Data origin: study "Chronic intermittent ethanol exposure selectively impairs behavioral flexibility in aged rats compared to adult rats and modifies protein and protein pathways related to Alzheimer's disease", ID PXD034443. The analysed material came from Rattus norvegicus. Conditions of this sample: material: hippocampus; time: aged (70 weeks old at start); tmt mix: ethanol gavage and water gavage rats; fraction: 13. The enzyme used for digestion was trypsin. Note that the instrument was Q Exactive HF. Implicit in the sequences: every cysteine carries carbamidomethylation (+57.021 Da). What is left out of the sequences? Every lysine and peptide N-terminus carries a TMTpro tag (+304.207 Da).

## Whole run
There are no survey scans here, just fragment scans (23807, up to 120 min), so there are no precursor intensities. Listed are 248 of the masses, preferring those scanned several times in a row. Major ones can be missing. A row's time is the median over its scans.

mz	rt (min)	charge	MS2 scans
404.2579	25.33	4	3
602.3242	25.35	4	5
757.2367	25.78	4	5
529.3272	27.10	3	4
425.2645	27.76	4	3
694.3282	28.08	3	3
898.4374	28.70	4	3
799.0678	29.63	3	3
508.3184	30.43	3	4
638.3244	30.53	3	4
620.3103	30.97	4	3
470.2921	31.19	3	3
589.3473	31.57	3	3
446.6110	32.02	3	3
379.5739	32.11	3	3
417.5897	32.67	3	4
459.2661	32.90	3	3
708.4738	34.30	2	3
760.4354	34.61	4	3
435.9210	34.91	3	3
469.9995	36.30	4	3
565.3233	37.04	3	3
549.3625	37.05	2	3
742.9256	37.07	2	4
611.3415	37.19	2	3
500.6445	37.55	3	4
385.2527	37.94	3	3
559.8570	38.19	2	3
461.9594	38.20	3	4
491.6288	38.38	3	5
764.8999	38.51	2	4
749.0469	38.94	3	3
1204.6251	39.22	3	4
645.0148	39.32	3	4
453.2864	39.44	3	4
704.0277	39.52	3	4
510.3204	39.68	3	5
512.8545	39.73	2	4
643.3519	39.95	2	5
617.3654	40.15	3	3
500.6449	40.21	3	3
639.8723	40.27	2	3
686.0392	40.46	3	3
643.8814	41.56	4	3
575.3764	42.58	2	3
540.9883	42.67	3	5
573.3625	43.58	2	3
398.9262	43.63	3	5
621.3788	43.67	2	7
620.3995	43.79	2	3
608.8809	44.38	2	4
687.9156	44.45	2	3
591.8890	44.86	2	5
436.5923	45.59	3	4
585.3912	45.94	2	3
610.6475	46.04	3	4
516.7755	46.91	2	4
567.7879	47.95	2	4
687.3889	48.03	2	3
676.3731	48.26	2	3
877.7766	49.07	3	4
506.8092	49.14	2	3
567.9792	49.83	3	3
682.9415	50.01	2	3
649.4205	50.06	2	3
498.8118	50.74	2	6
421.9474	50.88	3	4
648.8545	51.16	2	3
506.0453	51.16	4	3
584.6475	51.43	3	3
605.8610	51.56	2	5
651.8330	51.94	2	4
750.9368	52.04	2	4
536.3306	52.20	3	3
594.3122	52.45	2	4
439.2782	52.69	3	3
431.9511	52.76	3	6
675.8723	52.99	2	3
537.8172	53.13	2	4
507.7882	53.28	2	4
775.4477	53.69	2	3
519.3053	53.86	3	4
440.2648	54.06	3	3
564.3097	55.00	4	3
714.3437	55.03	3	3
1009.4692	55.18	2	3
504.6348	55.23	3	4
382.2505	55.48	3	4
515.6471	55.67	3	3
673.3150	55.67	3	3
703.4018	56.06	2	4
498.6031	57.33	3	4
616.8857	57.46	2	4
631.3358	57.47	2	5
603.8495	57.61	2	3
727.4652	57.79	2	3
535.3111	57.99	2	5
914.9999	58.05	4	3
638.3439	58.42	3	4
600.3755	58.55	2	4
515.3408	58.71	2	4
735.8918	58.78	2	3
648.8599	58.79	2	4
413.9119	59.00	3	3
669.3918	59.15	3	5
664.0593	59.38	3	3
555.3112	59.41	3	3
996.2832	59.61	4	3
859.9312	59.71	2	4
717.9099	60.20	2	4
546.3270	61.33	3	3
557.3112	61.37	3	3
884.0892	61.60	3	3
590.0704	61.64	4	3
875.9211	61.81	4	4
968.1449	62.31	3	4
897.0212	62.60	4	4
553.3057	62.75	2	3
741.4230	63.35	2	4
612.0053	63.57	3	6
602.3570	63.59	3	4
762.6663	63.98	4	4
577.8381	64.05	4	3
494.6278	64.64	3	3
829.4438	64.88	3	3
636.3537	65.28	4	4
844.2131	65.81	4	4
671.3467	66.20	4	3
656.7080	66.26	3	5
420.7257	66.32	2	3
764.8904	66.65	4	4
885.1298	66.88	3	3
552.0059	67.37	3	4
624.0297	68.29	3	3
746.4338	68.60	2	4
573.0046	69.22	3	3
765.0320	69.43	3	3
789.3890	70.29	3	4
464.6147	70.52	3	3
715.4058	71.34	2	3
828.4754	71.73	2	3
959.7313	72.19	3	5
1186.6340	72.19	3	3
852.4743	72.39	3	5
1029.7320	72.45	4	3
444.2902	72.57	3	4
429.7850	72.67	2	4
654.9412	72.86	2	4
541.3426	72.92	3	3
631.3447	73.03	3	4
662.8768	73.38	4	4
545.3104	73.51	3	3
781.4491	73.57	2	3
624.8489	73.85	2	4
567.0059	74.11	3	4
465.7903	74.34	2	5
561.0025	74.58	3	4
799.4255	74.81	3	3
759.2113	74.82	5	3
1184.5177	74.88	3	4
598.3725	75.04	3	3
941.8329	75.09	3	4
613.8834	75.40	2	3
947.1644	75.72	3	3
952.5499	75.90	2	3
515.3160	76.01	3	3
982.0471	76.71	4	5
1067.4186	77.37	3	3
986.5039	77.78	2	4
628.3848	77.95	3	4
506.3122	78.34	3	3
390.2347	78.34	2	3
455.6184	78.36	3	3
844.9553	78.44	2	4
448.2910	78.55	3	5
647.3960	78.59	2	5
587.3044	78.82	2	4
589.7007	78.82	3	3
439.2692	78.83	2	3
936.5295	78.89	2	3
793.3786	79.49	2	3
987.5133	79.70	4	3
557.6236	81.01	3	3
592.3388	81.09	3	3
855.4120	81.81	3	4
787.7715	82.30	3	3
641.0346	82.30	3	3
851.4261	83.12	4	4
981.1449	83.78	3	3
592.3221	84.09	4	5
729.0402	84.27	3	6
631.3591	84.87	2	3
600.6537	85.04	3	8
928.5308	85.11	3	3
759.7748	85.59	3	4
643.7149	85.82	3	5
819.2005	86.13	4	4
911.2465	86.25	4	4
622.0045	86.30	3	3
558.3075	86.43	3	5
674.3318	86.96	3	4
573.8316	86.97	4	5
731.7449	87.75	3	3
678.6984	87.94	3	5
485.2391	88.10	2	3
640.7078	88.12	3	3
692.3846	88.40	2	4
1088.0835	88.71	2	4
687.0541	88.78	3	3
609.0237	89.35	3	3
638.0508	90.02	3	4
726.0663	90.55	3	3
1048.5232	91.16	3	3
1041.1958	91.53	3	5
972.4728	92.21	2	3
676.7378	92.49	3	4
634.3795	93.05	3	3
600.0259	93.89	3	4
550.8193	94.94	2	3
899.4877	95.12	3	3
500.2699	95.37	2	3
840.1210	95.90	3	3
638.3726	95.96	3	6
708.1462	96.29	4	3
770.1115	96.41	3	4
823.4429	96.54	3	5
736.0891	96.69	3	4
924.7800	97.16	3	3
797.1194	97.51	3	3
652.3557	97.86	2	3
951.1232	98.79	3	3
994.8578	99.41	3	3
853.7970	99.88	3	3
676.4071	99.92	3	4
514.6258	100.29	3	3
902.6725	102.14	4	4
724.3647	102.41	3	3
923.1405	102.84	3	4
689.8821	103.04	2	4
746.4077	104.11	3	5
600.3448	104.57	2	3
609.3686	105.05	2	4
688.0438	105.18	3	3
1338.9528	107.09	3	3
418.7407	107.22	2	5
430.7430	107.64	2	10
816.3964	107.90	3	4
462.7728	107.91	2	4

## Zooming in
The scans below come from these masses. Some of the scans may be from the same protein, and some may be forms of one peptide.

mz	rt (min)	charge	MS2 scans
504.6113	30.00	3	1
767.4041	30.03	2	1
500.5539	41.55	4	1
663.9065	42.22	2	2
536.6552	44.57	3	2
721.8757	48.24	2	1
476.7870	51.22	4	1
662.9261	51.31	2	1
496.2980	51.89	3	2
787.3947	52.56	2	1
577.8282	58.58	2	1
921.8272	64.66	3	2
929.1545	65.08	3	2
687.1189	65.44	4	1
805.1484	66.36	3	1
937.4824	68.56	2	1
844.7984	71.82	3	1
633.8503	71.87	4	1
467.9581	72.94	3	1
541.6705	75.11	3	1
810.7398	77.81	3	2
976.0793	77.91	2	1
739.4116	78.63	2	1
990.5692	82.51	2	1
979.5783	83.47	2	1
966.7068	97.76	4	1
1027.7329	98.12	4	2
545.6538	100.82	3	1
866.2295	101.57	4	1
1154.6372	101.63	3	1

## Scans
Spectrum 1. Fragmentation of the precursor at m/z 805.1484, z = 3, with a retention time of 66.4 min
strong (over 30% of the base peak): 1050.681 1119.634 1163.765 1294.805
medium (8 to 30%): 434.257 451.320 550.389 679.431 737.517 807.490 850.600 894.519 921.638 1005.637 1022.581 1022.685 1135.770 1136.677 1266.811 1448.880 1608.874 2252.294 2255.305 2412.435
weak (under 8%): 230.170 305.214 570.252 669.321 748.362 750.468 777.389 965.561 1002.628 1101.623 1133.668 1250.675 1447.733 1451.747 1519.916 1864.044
Suggested sequence: KIAELMPGASGAEVK, very strong
From: 26S proteasome regulatory subunit 8 (Psmc5, P62198)
Fragment matches: y1+ +K 451.320, y2+ +V 550.389, y3+ +E 679.431, y4+ +A 750.468, y5+ +G 807.490, y6+ +S 894.519, y7+ +A 965.561, y8+ +G 1022.581, y9+ +P 1119.634, y10+ +M 1250.675, b1+ +K 737.517, b2+ +I 850.600, b3+ +A 921.638, b4+ +E 1050.681, b5+ +L 1163.765, b6+ +M 1294.805, b8+ +PG 1448.880, b9+ +A 1519.916, b13+ 1864.044, y9-H2O+ 1101.623, a4+ 1022.685, a5+ 1135.770, a6+ 1266.811, tag ion 305.214

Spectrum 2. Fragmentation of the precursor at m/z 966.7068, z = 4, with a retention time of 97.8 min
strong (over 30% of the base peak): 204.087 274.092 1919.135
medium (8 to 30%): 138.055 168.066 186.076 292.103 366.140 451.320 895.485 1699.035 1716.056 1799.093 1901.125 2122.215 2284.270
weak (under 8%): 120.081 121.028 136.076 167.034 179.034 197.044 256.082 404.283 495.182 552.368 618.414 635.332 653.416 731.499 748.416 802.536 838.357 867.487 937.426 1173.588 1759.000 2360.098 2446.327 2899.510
Suggested sequence: VLTLAN(HexNAc3Hex5Fuc1NeuAc2)FTTK, strong
From: Thy-1 membrane glycoprotein (Thy1, P01830)
Fragment matches: y1+ +K 451.320, y2+ +T 552.368, y3+ +T 653.416, b1+ +V 404.283, b3+ +LT 618.414, b4+ +L 731.499, b5+ +A 802.536, oxonium HexNAc fragment 138.055, oxonium HexNAc-2H2O 168.066, oxonium HexNAc-H2O 186.076, oxonium HexNAc 204.087, oxonium NeuAc-H2O 274.092, oxonium NeuAc 292.103, oxonium HexHexNAc 366.140, Y0+ 1716.056, Y1+ 1919.135, Y2+ 2122.215, Y3+ 2284.270, Y4+ 2446.327, imm F 120.081

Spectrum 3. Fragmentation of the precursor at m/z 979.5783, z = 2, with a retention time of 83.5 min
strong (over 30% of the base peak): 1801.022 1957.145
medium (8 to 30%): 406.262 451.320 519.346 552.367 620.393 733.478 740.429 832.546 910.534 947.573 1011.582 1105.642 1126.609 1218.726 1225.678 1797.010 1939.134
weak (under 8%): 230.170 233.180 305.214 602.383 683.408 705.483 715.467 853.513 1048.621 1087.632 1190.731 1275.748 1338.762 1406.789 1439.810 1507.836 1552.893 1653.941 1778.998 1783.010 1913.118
Suggested sequence: TLTIVDTGIGMTK, weak; TLTLVDTGIGMTK, weak
From: Heat shock protein HSP 90-beta (Hsp90ab1, P34058) (or a close relative)
Fragment matches (top candidate): y1+ +K 451.320, y2+ +T 552.367, y3+ +M 683.408, y4+ +G 740.429, y5+ +I 853.513, y6+ +G 910.534, y7+ +T 1011.582, y8+ +D 1126.609, y9+ +V 1225.678, y10+ +I 1338.762, y11+ +T 1439.810, y12+ +L 1552.893, b1+ +T 406.262, b2+ +L 519.346, b3+ +T 620.393, b4+ +I 733.478, b5+ +V 832.546, b6+ +D 947.573, b7+ +T 1048.621, b8+ +G 1105.642, b9+ +I 1218.726, b10+ +G 1275.748, b11+ +M 1406.789, b12+ +T 1507.836, b3-H2O+ 602.383, b4-H2O+ 715.467, b8-H2O+ 1087.632, a4+ 705.483, a9+ 1190.731, tag ion 305.214

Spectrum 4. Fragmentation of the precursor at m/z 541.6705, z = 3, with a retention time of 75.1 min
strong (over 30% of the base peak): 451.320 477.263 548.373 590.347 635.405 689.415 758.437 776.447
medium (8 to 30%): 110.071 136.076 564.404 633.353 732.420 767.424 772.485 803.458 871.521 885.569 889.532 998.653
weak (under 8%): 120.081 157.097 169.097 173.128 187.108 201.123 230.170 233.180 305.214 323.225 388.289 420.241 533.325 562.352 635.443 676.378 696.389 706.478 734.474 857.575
Suggested sequence: GDIVSLVSPK, very strong
From: Mitochondrial inner membrane protease subunit (Immp2l, A0ABK0L1N8)
Fragment matches: y1+ +K 451.320, y2+ +P 548.373, y3+ +S 635.405, y4+ +V 734.474, b2+ +GD 477.263, b3+ +I 590.347, b4+ +V 689.415, b5+ +S 776.447, b6+ +L 889.532, b5-H2O+ 758.437, b6-H2O+ 871.521, a3+ 562.352, internal VS-H2O 169.097, internal SL-CO 173.128, internal VS 187.108, internal SL 201.123, tag ion 305.214

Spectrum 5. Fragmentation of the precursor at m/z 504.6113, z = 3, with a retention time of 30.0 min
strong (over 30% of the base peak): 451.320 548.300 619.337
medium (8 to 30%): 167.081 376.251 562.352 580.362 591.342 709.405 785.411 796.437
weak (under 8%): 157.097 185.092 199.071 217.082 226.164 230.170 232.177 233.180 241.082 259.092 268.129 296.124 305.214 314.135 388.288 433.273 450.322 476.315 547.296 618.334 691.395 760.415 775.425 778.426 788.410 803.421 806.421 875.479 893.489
Suggested sequence: AGDAPSEEK, very strong
From: Neuromodulin (Gap43, P07936)
Fragment matches: y1+ +K 451.320, y1++ 226.164, y2+ +E 580.362, y3+ +E 709.405, y4+ +S 796.437, y5+ +P 893.489, b1+ +A 376.251, b2+ +G 433.273, b3+ +D 548.300, b4+ +A 619.337, b6+ +PS 803.421, y2-H2O+ 562.352, y3-H2O+ 691.395, y4-H2O+ 778.426, y5-H2O+ 875.479, b6-H2O+ 785.411, a4+ 591.342, a6+ 775.425, internal PS-CO 157.097, internal PS-H2O 167.081, internal PS 185.092, internal SE-H2O 199.071, internal SE 217.082, internal EE-H2O 241.082, internal EE 259.092, internal PSE-H2O 296.124, internal PSE 314.135, tag ion 305.214

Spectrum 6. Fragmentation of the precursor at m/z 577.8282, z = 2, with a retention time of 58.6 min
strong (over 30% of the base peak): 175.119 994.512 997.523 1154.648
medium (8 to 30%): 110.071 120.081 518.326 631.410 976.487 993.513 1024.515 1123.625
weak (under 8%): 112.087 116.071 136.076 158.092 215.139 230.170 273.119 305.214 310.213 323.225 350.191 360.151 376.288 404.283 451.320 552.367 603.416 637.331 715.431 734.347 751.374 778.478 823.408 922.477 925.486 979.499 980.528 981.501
Suggested sequence: VNLFSDR, very strong
From: Thy-1 membrane glycoprotein (Thy1, P01830)
Fragment matches: y1+ +R 175.119, y5+ 637.331, y6+ +N 751.374, b1+ +V 404.283, b2+ +N 518.326, b3+ +L 631.410, b4+ +F 778.478, y1-NH3+ 158.092, y2-NH3+ 273.119, y3-NH3+ 360.151, y6-NH3+ 734.347, a1+ 376.288, a3+ 603.416, precursor+ 1154.648, imm R-NH3 112.087, imm F 120.081, tag ion 305.214

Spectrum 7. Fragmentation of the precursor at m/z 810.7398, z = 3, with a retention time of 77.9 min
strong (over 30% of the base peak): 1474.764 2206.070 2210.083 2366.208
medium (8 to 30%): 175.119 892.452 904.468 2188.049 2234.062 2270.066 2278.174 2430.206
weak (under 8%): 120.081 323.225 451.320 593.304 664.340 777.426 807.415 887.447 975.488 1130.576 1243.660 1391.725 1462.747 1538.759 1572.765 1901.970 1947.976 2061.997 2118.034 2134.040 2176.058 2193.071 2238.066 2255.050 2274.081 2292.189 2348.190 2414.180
Suggested sequence: CQALDM(ox)MISRPPGFSPFR, strong; CQALDMM(ox)ISRPPGFSPFR, very weak
From: T-kininogen 2 (P08932) (or a close relative)
Fragment matches (top candidate): y1+ +R 175.119, y7+ 807.415, y8+ +P 904.468, y12+ 1391.725, y13+ +M(ox) 1538.759, b2+ +CQ 593.304, b3+ +A 664.340, b4+ +L 777.426, b5+ +D 892.452, y8-NH3+ 887.447, y10-NH3+ 1130.576, y11-NH3+ 1243.660, y13-CH4SO+ 1474.764, y17-CH4SO+ 1901.970, b6-CH4SO+ 975.488, b10-CH4SO+ 1462.747, b15-CH4SO+ 1947.976, b17-H2O+ 2238.066, precursor+ 2430.206, imm F 120.081

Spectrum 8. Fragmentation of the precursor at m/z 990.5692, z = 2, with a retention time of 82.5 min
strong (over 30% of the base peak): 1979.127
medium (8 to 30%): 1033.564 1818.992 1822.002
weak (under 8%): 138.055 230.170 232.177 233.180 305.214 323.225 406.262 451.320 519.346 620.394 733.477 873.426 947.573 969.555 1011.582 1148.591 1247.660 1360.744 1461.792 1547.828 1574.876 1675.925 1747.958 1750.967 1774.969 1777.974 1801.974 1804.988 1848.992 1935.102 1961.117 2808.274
Suggested sequence: TLTIVDTGIGMTK + a sodium ion in place of a proton (+21.982 Da) (site open), very weak; TLTLVDTGIGMTK, carrying a sodium ion in place of a proton (+21.982 Da) at an undetermined site, very weak
From: Heat shock protein HSP 90-beta (Hsp90ab1, P34058) (or a close relative), if the peptide is right
Fragment matches (top candidate): y1+ +K 451.320, y7+ 1011.582, y8+ +D(na) 1148.591, y9+ +V 1247.660, y10+ +I 1360.744, y11+ +T 1461.792, y12+ +L 1574.876, b1+ +T 406.262, b2+ +L 519.346, b3+ +T 620.394, b4+ +I 733.477, b6+ +VD(na) 969.555, tag ion 305.214

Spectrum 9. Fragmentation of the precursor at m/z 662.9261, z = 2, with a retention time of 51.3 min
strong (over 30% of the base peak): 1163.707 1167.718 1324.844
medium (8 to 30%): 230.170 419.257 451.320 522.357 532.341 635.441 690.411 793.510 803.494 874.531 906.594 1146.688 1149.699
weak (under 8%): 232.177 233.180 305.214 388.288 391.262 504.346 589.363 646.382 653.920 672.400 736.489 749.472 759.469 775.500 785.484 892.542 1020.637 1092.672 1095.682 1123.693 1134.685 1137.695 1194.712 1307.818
Suggested sequence: NLGTIAK, very strong
From: Heat shock protein HSP 90-beta (Hsp90ab1, P34058) (or a close relative)
Fragment matches: y1+ +K 451.320, y2+ +A 522.357, y3+ +I 635.441, y4+ +T 736.489, y5+ +G 793.510, y6+ +L 906.594, b1+ +N 419.257, b2+ +L 532.341, b3+ +G 589.363, b4+ +T 690.411, b5+ +I 803.494, b6+ +A 874.531, y5-H2O+ 775.500, b4-H2O+ 672.400, b5-H2O+ 785.484, a1+ 391.262, a2+ 504.346, precursor-H2O++ 653.920, precursor+ 1324.844, tag ion 305.214

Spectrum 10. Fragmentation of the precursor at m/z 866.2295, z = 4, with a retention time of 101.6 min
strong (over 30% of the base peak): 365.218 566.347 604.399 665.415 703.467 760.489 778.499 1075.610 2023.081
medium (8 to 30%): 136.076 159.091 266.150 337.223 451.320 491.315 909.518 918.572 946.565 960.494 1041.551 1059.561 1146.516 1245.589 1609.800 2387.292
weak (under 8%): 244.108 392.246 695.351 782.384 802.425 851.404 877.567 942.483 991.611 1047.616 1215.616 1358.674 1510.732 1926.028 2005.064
Suggested sequence: SVIVGWEPPAVPPGWGTVSSYNVLVDK, very strong
From: RIMS-binding protein 2 (Rimbp2, Q9JIR1)
Fragment matches: y1+ +K 451.320, y2+ +D 566.347, y3+ +V 665.415, y4+ +L 778.499, y5+ +V 877.567, y6+ +N 991.611, y15+ 1926.028, y16+ +P 2023.081, y20+ 2387.292, b1+ +S 392.246, b2+ +V 491.315, b3+ +I 604.399, b4+ +V 703.467, b5+ +G 760.489, b6+ +W 946.565, b7+ +E 1075.610, y16-H2O+ 2005.064, a6+ 918.572, a7+ 1047.616, internal GW 244.108, internal PPA 266.150, internal PPAV 365.218, imm Y 136.076, imm W 159.091

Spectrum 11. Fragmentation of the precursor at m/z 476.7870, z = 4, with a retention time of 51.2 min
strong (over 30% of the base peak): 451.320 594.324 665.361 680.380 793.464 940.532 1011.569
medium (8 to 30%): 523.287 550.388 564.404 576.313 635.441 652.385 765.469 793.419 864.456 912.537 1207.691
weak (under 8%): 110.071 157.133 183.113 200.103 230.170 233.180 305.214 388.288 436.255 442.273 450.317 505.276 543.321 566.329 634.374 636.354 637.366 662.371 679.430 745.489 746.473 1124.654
Suggested sequence: HTHLFALTEVK, very strong
From: T-kininogen 2 (P08932)
Fragment matches: y1+ +K 451.320, y2+ +V 550.388, y3+ +E 679.430, b1+ +H 442.273, b2+ +T 543.321, b3+ +H 680.380, b4+ +L 793.464, b5+ +F 940.532, b6+ +A 1011.569, b7+ +L 1124.654, b3-H2O+ 662.371, b8-H2O+ 1207.691, a3+ 652.385, a4+ 765.469, a5+ 912.537, imm H 110.071, tag ion 305.214

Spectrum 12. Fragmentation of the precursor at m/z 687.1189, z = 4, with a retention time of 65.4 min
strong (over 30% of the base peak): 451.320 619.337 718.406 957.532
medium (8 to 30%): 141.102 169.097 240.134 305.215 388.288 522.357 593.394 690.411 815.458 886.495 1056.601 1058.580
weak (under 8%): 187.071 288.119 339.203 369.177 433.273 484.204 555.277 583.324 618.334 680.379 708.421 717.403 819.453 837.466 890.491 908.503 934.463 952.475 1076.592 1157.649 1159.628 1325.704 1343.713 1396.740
Suggested sequence: QADVPAAVTDAAATT(-h2o)PAAEDAAK, weak; QADVPAAVTDAAAT(-h2o)TPAAEDAAK, very weak; QADVPAAVTD(-h2o)AAATTPAAEDAAK, very weak; QADVPAAVTDAAATTPAAED(-h2o)AAK, very weak
From: Neuromodulin (Gap43, P07936), if the peptide is right
Fragment matches (top candidate): y1+ +K 451.320, y2+ +A 522.357, y3+ +A 593.394, y4+ +D 708.421, y5+ +E 837.466, y6+ +A 908.503, y8+ +PA 1076.592, y9+ +T(-h2o) 1159.628, b1+ +Q 433.273, b3+ +AD 619.337, b4+ +V 718.406, b5+ +P 815.458, b6+ +A 886.495, b7+ +A 957.532, b8+ +V 1056.601, b9+ +T 1157.649, b11+ +DA 1343.713, y4-H2O+ 690.411, y5-H2O+ 819.453, y6-H2O+ 890.491, y8-H2O+ 1058.580, b11-H2O+ 1325.704, b12-H2O+ 1396.740, internal PA-CO 141.102, internal PA 169.097, internal AD 187.071, internal PAA 240.134, internal TDA 288.119, internal VPAA 339.203, internal PAAE 369.177, internal PAAED 484.204, internal PAAVTD 555.277, tag ion 305.215

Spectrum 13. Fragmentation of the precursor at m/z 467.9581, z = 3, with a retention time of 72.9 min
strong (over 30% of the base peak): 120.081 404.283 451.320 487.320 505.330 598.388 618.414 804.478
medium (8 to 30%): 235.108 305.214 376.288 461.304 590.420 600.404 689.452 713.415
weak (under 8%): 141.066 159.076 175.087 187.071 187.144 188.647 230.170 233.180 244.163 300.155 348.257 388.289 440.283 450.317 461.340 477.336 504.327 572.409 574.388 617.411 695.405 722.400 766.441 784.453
Suggested sequence: VTLADFK, very strong
From: Segment polarity protein dishevelled homolog DVL-1 (Dvl1, Q9WVB9)
Fragment matches: y1+ +K 451.320, y2+ +F 598.388, y3+ +D 713.415, y4+ +A 784.453, b1+ +V 404.283, b2+ +T 505.330, b3+ +L 618.414, b4+ +A 689.452, b5+ +D 804.478, y3-H2O+ 695.405, y4-H2O+ 766.441, b2-H2O+ 487.320, b3-H2O+ 600.404, a1+ 376.288, a2+ 477.336, a3+ 590.420, internal AD-CO 159.076, internal AD 187.071, internal LAD 300.155, imm F 120.081, tag ion 305.214

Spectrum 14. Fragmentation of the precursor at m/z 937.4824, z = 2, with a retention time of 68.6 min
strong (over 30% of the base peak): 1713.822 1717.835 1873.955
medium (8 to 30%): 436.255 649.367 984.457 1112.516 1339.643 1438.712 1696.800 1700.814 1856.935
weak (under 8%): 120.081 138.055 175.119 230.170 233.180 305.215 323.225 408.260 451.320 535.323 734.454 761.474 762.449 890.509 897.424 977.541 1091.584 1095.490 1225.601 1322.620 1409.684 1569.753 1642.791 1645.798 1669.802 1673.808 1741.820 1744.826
Suggested sequence: MVNLQSGGFSCTIR, very strong
From: Teneurin-2 (Tenm2, Q9R1K2)
Fragment matches: y1+ +R 175.119, y8+ 897.424, y9+ +S 984.457, y10+ +Q 1112.516, y11+ +L 1225.601, y12+ +N 1339.643, y13+ +V 1438.712, b1+ +M 436.255, b2+ +V 535.323, b3+ +N 649.367, b4+ +L 762.449, b5+ +Q 890.509, b6+ +S 977.541, b8+ +GG 1091.584, y10-NH3+ 1095.490, y12-NH3+ 1322.620, a1+ 408.260, a4+ 734.454, precursor+ 1873.955, imm F 120.081, tag ion 305.215

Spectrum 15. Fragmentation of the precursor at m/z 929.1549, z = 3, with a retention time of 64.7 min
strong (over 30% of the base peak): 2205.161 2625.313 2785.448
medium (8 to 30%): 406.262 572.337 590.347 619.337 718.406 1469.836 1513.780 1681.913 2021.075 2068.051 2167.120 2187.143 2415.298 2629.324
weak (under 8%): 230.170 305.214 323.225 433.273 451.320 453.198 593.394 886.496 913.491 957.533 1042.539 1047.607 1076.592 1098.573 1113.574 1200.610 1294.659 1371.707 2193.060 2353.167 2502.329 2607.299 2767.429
Suggested sequence: QADVPAAVTDAAATTPAAEDAAK with a sodium ion in place of a proton (+21.982 Da) (unlocalised), weak
From: Neuromodulin (Gap43, P07936), if the peptide is right
Fragment matches: y1+ +K 451.320, y3+ +AA 593.394, y8+ 1076.592, y19+ 2068.051, y20+ +V 2167.120, y22+ +AD 2353.167, b1+ +Q 433.273, b3+ +AD 619.337, b4+ +V 718.406, b6+ +PA 886.496, b7+ +A 957.533, b10+ +VTD(na) 1294.659, b20+ 2193.060, precursor+ 2785.448, tag ion 305.214

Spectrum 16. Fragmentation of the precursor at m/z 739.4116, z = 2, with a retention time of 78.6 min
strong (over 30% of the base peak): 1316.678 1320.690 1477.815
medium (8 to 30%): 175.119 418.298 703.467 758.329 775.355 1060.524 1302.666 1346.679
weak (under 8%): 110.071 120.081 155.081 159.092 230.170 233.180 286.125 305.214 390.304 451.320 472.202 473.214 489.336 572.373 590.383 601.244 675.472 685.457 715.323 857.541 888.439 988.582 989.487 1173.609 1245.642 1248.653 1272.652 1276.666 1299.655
Suggested sequence: IATLPGMWER, very strong
From: Kynurenine--oxoglutarate transaminase 3 (Kat3, A6HW72)
Fragment matches: y1+ +R 175.119, y6+ 775.355, y7+ +L 888.439, y8+ +T 989.487, y9+ +A 1060.524, b1+ +I 418.298, b2+ +A 489.336, b3+ +T 590.383, b4+ +L 703.467, b6+ +PG 857.541, b7+ +M 988.582, y3-NH3+ 473.214, y6-NH3+ 758.329, b3-H2O+ 572.373, b4-H2O+ 685.457, a1+ 390.304, a4+ 675.472, precursor+ 1477.815, internal PGMW 472.202, internal PGMWE 601.244, imm W 159.092, tag ion 305.214

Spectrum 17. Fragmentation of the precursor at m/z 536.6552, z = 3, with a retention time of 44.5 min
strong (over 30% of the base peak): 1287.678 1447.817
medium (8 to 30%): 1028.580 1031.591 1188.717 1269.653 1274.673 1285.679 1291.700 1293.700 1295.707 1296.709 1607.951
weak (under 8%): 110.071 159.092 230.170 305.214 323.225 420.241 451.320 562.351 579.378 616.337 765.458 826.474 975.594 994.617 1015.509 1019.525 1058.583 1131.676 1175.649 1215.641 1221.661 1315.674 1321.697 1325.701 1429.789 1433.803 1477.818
Suggested sequence: DGRPLWQK, very strong
From: Inositol polyphosphate-5-phosphatase F (Inpp5f, A0A8I5ZLP4)
Fragment matches: y1+ +K 451.320, y2+ +Q 579.378, y3+ +W 765.458, y5+ +PL 975.594, y7+ +GR 1188.717, b1+ +D 420.241, y2-NH3+ 562.351, b3-NH3+ 616.337, b5-NH3+ 826.474, precursor+ 1607.951, imm W 159.092, tag ion 305.214

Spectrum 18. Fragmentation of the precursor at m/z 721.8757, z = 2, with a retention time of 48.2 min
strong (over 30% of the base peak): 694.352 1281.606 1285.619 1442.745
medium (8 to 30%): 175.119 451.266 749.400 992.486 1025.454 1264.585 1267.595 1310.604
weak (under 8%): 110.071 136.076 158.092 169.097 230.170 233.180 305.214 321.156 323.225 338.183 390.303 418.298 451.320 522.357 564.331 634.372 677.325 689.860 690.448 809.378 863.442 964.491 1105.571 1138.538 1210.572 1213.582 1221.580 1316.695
Suggested sequence: LSEDNELYR, very strong
From: Brain-enriched guanylate kinase-associated protein (Begain, O88881)
Fragment matches: y1+ +R 175.119, y2+ +Y 338.183, y3+ +L 451.266, y5+ +NE 694.352, y6+ +D 809.378, y8+ +SE 1025.454, b1+ +L 418.298, b3+ +SE 634.372, b4+ +D 749.400, b5+ +N 863.442, b6+ +E 992.486, b7+ +L 1105.571, y1-NH3+ 158.092, y2-NH3+ 321.156, y5-NH3+ 677.325, a1+ 390.303, a6+ 964.491, precursor+ 1442.745, imm Y 136.076, tag ion 305.214

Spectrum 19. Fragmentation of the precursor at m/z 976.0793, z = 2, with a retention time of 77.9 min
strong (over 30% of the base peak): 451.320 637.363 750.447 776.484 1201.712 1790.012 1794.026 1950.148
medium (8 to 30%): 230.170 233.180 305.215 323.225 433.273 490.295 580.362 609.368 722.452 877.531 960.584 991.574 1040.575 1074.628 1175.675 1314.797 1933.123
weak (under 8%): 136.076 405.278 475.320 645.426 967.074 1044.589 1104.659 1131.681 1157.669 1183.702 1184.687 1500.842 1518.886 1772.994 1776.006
Suggested sequence: QGFLPLNTPVEK, very strong
From: RIMS-binding protein 2 (Rimbp2, Q9JIR1)
Fragment matches: y1+ +K 451.320, y2+ +E 580.362, y4+ +PV 776.484, y5+ +T 877.531, y6+ +N 991.574, y7+ +L 1104.659, y8+ +P 1201.712, y9+ +L 1314.797, y11+ +GF 1518.886, b1+ +Q 433.273, b2+ +G 490.295, b3+ +F 637.363, b4+ +L 750.447, b6+ +PL 960.584, b7+ +N 1074.628, b8+ +T 1175.675, b11+ +PVE 1500.842, y8-H2O+ 1183.702, y8-NH3+ 1184.687, b8-H2O+ 1157.669, a1+ 405.278, a3+ 609.368, a4+ 722.452, precursor-H2O++ 967.074, tag ion 305.215

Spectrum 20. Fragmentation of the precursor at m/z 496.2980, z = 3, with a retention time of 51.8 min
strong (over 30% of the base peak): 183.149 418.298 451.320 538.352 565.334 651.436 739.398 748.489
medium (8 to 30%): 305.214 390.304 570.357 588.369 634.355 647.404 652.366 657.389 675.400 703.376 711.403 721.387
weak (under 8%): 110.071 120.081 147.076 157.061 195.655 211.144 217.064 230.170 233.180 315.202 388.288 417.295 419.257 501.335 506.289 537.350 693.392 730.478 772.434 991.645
Suggested sequence: IM(ox)SSPLSK, very strong
From: Large ribosomal subunit protein uL24 (Rpl26, P12749)
Fragment matches: y1+ +K 451.320, y2+ +S 538.352, y3+ +L 651.436, y4+ +P 748.489, b1+ +I 418.298, b2+ +M(ox) 565.334, b3+ +S 652.366, b4+ +S 739.398, y4-H2O+ 730.478, b2-CH4SO+ 501.335, b3-CH4SO+ 588.369, b3-H2O+ 634.355, b4-CH4SO+ 675.400, b4-H2O+ 721.387, a1+ 390.304, a4+ 711.403, internal PL-CO 183.149, internal PL 211.144, tag ion 305.214

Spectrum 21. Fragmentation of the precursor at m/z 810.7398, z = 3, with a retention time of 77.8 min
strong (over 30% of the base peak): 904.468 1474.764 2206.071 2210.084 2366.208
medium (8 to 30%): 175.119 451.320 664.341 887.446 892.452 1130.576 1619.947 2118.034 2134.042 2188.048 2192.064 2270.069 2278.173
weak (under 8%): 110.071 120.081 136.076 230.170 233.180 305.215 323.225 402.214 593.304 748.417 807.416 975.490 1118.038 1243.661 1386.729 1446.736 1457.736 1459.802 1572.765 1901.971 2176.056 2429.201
Same precursor as scan 7 and at about the same time. Shared peaks include scan 7's b2+, b3+, b5+, y1+, y7+ and y8+.
Suggested sequence: CQALDM(ox)MISRPPGFSPFR, weak; CQALDMM(ox)ISRPPGFSPFR, very weak
From: T-kininogen 2 (P08932) (or a close relative)
Fragment matches (top candidate): y1+ +R 175.119, y7+ 807.416, y8+ +P 904.468, b2+ +CQ 593.304, b3+ +A 664.341, b5+ +LD 892.452, y3-NH3+ 402.214, y8-NH3+ 887.446, y10-NH3+ 1130.576, y11-NH3+ 1243.661, y13-CH4SO+ 1474.764, y17-CH4SO+ 1901.971, b6-CH4SO+ 975.490, imm F 120.081, tag ion 305.215

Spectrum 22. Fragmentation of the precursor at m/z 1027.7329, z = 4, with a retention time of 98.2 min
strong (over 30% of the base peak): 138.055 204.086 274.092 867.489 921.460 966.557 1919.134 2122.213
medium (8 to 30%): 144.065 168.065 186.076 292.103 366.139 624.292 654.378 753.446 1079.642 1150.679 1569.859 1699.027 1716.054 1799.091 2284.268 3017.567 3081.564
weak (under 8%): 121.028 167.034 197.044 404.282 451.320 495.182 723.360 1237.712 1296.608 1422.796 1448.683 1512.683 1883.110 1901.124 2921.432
Suggested sequence: VLTLAN(HexNAc5Hex4Fuc1NeuAc2)FTTK, strong
From: Thy-1 membrane glycoprotein (Thy1, P01830)
Fragment matches: y1+ +K 451.320, b1+ +V 404.282, oxonium HexNAc fragment 138.055, oxonium HexNAc fragment 144.065, oxonium HexNAc-2H2O 168.065, oxonium HexNAc-H2O 186.076, oxonium HexNAc 204.086, oxonium NeuAc-H2O 274.092, oxonium NeuAc 292.103, oxonium HexHexNAc 366.139, Y0+ 1716.054, Y1+ 1919.134, Y2+ 2122.213, Y3+ 2284.268

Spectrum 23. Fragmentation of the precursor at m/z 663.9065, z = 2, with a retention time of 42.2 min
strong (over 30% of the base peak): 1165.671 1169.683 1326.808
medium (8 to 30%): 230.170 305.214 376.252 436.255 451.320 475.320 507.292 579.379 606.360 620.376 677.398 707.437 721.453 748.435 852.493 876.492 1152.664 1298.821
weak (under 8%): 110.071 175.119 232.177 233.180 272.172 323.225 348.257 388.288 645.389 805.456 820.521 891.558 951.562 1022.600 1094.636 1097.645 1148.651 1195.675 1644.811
Suggested sequence: AVMAAGAK, very strong
From: Sarcosine dehydrogenase, mitochondrial (Sardh, Q64380)
Fragment matches: y1+ +K 451.320, y3+ +GA 579.379, y5+ +AA 721.453, y6+ +M 852.493, y7+ +V 951.562, b1+ +A 376.252, b2+ +V 475.320, b3+ +M 606.360, b4+ +A 677.398, b5+ +A 748.435, b6+ +G 805.456, b7+ +A 876.492, a1+ 348.257, precursor+ 1326.808, tag ion 305.214

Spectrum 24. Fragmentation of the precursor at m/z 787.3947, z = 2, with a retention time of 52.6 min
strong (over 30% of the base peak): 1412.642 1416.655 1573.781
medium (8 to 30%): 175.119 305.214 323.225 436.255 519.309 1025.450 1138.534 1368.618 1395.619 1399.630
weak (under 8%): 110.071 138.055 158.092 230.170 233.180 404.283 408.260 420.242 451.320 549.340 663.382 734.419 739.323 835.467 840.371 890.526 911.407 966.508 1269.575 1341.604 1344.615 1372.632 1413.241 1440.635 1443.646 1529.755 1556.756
Suggested sequence: MLNATMCATTR, strong
From: Serine--tRNA ligase, cytoplasmic (Sars1, Q6P799)
Fragment matches: y1+ +R 175.119, y6+ 739.323, y7+ +T 840.371, y8+ +A 911.407, y9+ +N 1025.450, y10+ +L 1138.534, b1+ +M 436.255, b2+ +L 549.340, b3+ +N 663.382, b4+ +A 734.419, b5+ +T 835.467, b6+ +M 966.508, y1-NH3+ 158.092, a1+ 408.260, precursor+ 1573.781, tag ion 305.214

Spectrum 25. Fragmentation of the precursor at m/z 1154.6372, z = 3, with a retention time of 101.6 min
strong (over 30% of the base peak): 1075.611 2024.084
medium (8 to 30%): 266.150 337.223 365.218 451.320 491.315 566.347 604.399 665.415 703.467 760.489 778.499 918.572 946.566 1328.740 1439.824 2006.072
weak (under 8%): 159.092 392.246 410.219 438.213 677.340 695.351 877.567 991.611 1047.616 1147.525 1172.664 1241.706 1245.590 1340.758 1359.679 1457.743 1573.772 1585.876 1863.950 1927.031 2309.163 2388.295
Same neutral mass as scan 10, in a different charge state and at about the same time. Shared peaks include scan 10's b6+, b7+, y1+, y2+, y3+, y4+, y5+ and y6+.
Suggested sequence: SVIVGWEPPAVPPGWGTVSSYNVLVDK, very strong
From: RIMS-binding protein 2 (Rimbp2, Q9JIR1)
Fragment matches: y1+ +K 451.320, y2+ +D 566.347, y3+ +V 665.415, y4+ +L 778.499, y5+ +V 877.567, y6+ +N 991.611, y8+ +SY 1241.706, y9+ +S 1328.740, y12+ +GTV 1585.876, b1+ +S 392.246, b2+ +V 491.315, b3+ +I 604.399, b4+ +V 703.467, b5+ +G 760.489, b6+ +W 946.566, b7+ +E 1075.611, b8+ +P 1172.664, b10+ +PA 1340.758, b11+ +V 1439.824, y16-NH3+ 2006.072, a6+ 918.572, a7+ 1047.616, internal PPA 266.150, internal PPAV 365.218, internal PPGW 438.213, imm W 159.092

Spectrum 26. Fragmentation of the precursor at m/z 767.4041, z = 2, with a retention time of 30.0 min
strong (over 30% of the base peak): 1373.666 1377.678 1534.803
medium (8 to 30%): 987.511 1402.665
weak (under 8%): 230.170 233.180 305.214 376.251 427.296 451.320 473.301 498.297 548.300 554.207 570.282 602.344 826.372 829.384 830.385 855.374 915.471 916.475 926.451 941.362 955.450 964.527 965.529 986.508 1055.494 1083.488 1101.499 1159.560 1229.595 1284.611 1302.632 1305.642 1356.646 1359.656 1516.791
Suggested sequence: AGDAPSEEK + a sodium ion in place of a proton (+21.982 Da) (site open), weak
From: Neuromodulin (Gap43, P07936), if the peptide is right
Fragment matches: y1+ +K 451.320, y5+ 915.471, y6+ +A 986.508, b1+ +A 376.251, b3+ +GD 548.300, b8+ 1083.488, a8+ 1055.494, tag ion 305.214, y5+ isotope 916.475

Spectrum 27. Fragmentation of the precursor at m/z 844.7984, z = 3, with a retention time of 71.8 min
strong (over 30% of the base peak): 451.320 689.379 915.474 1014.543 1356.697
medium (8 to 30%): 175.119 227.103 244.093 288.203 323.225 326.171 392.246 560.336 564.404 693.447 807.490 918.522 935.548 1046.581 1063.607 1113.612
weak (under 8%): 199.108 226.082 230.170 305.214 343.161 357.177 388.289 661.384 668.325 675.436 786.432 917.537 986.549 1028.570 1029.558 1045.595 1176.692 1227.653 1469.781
Suggested sequence: SPAEPEVVNEIQQNELK, very strong
From: Inositol polyphosphate-5-phosphatase F (Inpp5f, A0A8I5ZLP4)
Fragment matches: y1+ +K 451.320, y2+ +L 564.404, y3+ +E 693.447, y4+ +N 807.490, y5+ +Q 935.548, y6+ +Q 1063.607, y7+ +I 1176.692, b1+ +S 392.246, b3+ +PA 560.336, b4+ +E 689.379, b5+ +P 786.432, b6+ +E 915.474, b7+ +V 1014.543, b8+ +V 1113.612, b9+ +N 1227.653, b10+ +E 1356.697, b11+ +I 1469.781, y3-H2O+ 675.436, y5-H2O+ 917.537, y5-NH3+ 918.522, y6-H2O+ 1045.595, y6-NH3+ 1046.581, a4+ 661.384, a7+ 986.549, internal EP-CO 199.108, internal NE-H2O 226.082, internal EP 227.103, internal NE 244.093, internal PEV 326.171, internal VNE 343.161, internal NEI 357.177, internal PEVVNE 668.325, tag ion 305.214

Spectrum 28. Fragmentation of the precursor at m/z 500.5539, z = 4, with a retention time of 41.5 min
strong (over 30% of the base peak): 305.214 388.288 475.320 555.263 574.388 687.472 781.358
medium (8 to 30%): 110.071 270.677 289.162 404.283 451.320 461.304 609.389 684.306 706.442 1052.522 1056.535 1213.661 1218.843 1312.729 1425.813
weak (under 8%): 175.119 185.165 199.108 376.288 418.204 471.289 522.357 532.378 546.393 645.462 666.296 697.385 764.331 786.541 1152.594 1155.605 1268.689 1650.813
Suggested sequence: VAVLVKPEHENR, very strong
From: Phosphatidylinositol 3,4,5-trisphosphate 5-phosphatase 2 (Inppl1, Q9WVR3)
Fragment matches: y1+ +R 175.119, y2+ +N 289.162, y3+ +E 418.204, y4+ +H 555.263, y5+ +E 684.306, y6+ +P 781.358, y7+ +K 1213.661, y8+ +V 1312.729, y9+ +L 1425.813, b1+ +V 404.283, b2+ +A 475.320, b3+ +V 574.388, b4+ +L 687.472, b5+ +V 786.541, b6+ +K 1218.843, y5-H2O+ 666.296, y6-NH3+ 764.331, a1+ 376.288, a3+ 546.393, internal VK 532.378, internal LVK 645.462, imm H 110.071, tag ion 305.214

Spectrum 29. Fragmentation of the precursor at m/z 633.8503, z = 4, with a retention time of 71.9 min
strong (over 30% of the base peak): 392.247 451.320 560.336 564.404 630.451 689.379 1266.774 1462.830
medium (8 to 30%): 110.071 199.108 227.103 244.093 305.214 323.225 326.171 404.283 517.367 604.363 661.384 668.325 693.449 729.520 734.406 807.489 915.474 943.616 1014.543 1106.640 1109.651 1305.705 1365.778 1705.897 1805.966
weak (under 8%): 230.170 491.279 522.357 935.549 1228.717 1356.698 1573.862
Same neutral mass as scan 27, at another charge and at about the same time. The peaks in common include scan 27's b6+, b7+, b10+, y1+, y2+, y3+, y4+ and y5+.
Suggested sequence: SPAEPEVVNEIQQNELK, very strong
From: Inositol polyphosphate-5-phosphatase F (Inpp5f, A0A8I5ZLP4)
Fragment matches: y1+ +K 451.320, y2+ +L 564.404, y3+ +E 693.449, y4+ +N 807.489, y5+ +Q 935.549, b1+ +S 392.247, b3+ +PA 560.336, b4+ +E 689.379, b6+ +PE 915.474, b7+ +V 1014.543, b10+ +VNE 1356.698, a4+ 661.384, internal EP-CO 199.108, internal EP 227.103, internal NE 244.093, internal PEV 326.171, internal PEVVNE 668.325, tag ion 305.214

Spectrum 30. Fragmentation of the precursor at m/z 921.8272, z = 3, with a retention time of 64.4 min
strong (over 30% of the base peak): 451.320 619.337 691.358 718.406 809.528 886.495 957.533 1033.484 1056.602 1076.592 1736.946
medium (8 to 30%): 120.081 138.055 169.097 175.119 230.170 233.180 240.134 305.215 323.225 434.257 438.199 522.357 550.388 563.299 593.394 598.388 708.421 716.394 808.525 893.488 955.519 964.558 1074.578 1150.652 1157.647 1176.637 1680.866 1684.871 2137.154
Suggested sequence: QADVPAAVTDAAATTPAAEDAAK, very strong
From: Neuromodulin (Gap43, P07936)
Fragment matches: y1+ +K 451.320, y2+ +A 522.357, y3+ +A 593.394, y4+ +D 708.421, y8+ 1076.592, b3+ +QAD 619.337, b4+ +V 718.406, b6+ +PA 886.495, b7+ +A 957.533, b8+ +V 1056.602, b9+ +T 1157.647, internal PA 169.097, internal PAA 240.134, tag ion 305.215

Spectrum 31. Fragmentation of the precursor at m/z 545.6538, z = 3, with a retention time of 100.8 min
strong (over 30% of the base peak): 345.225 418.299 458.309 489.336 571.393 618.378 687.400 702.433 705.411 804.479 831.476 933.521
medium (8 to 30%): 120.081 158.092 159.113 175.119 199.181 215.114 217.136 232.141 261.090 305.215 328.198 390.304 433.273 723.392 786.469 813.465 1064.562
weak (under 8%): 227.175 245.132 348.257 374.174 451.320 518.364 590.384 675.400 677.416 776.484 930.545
Suggested sequence: IAESVEMLILGR, very strong
From: Solute carrier family 2, facilitated glucose transporter member 3 (Slc2a3, Q07647)
Fragment matches: y1+ +R 175.119, y2+ +G 232.141, y3+ +L 345.225, y4+ +I 458.309, y5+ +L 571.393, y6+ +M 702.433, y7+ +E 831.476, y8+ +V 930.545, b1+ +I 418.299, b2+ +A 489.336, b3+ +E 618.378, b4+ +S 705.411, b5+ +V 804.479, b6+ +E 933.521, b7+ +M 1064.562, y1-NH3+ 158.092, y2-NH3+ 215.114, y3-NH3+ 328.198, y7-H2O+ 813.465, b4-H2O+ 687.400, b5-H2O+ 786.469, a1+ 390.304, a3+ 590.384, a4+ 677.416, a5+ 776.484, internal LI-CO 199.181, internal ML-CO 217.136, internal LI 227.175, internal ML 245.132, internal EM 261.090, internal EML 374.174, tag ion 305.215

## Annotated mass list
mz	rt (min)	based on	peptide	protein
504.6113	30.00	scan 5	AGDAPSEEK	Gap43
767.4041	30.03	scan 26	AGDAPSEEK with a sodium ion in place of a proton (+21.982 Da) (unlocalised) (only a guess)	Gap43, if the peptide is right
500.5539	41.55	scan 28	VAVLVKPEHENR	Inppl1
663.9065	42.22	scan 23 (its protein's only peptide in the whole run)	AVMAAGAK	Sardh (rests on one peptide)
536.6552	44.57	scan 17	DGRPLWQK	Inpp5f
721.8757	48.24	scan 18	LSEDNELYR	Begain
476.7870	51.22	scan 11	HTHLFALTEVK	T-kininogen 2 (P08932)
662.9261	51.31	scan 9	NLGTIAK	Hsp90ab1 (or a close relative)
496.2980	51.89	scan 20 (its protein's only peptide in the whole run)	IM(ox)SSPLSK	Rpl26 (rests on one peptide)
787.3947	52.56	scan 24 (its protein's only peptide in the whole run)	MLNATMCATTR	Sars1 (rests on one peptide)
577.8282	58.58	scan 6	VNLFSDR	Thy1
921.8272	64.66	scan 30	QADVPAAVTDAAATTPAAEDAAK	Gap43
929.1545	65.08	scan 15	QADVPAAVTDAAATTPAAEDAAK with a sodium ion in place of a proton (+21.982 Da) (unlocalised) (only a guess)	Gap43, if the peptide is right
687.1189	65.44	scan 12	QADVPAAVTDAAATT(-h2o)PAAEDAAK (only a guess)	Gap43, if the peptide is right
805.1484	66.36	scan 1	KIAELMPGASGAEVK	Psmc5
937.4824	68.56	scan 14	MVNLQSGGFSCTIR	Tenm2
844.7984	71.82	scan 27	SPAEPEVVNEIQQNELK	Inpp5f
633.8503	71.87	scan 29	SPAEPEVVNEIQQNELK	Inpp5f
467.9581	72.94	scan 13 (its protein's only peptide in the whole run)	VTLADFK	Dvl1 (rests on one peptide)
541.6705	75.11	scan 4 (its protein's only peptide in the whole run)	GDIVSLVSPK	Immp2l (rests on one peptide)
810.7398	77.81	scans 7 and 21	CQALDM(ox)MISRPPGFSPFR (site uncertain)	T-kininogen 2 (P08932) (or a close relative)
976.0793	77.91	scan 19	QGFLPLNTPVEK	Rimbp2
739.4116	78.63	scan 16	IATLPGMWER	Kat3
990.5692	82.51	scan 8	TLTIVDTGIGMTK plus a sodium ion in place of a proton (+21.982 Da), site not determined (only a guess)	Hsp90ab1 (or a close relative), if the peptide is right
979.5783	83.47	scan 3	TLTIVDTGIGMTK (I or L uncertain)	Hsp90ab1 (or a close relative)
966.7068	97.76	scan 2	VLTLAN(HexNAc3Hex5Fuc1NeuAc2)FTTK	Thy1
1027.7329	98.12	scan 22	VLTLAN(HexNAc5Hex4Fuc1NeuAc2)FTTK	Thy1
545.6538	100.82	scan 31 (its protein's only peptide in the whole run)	IAESVEMLILGR	Slc2a3 (rests on one peptide)
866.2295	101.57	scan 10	SVIVGWEPPAVPPGWGTVSSYNVLVDK	Rimbp2
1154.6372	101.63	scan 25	SVIVGWEPPAVPPGWGTVSSYNVLVDK	Rimbp2

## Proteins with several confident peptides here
- Scans 2, 6 and 22: 2 peptides of Thy-1 membrane glycoprotein (Thy1, P01830). These scans cover residues 78-84 and 88-97 of its 161 residues.
- Scans 3 and 9: 2 peptides of Heat shock protein HSP 90-beta (Hsp90ab1, P34058). These scans cover residues 83-95 and 101-107 of its 724 residues. Each could also come from a close relative. Scan 8 may belong here too.
- Scans 5 and 30: 2 peptides of Neuromodulin (Gap43, P07936). These scans cover residues 105-113 and 158-180 of its 226 residues. Scans 12, 15 and 26 may belong here too.
- Scans 7, 11 and 21: 2 peptides of T-kininogen 2 (P08932). These scans cover residues 172-182 and 369-386 of its 430 residues. 1 of the peptides could also come from a close relative.
- Scans 10, 19 and 25: 2 peptides of RIMS-binding protein 2 (Rimbp2, Q9JIR1). These scans cover residues 309-335 and 928-939 of its 1049 residues.
- Scans 17, 27 and 29: 2 peptides of Inositol polyphosphate-5-phosphatase F (Inpp5f, A0A8I5ZLP4). These scans cover residues 207-214 and 1111-1127 of its 1140 residues.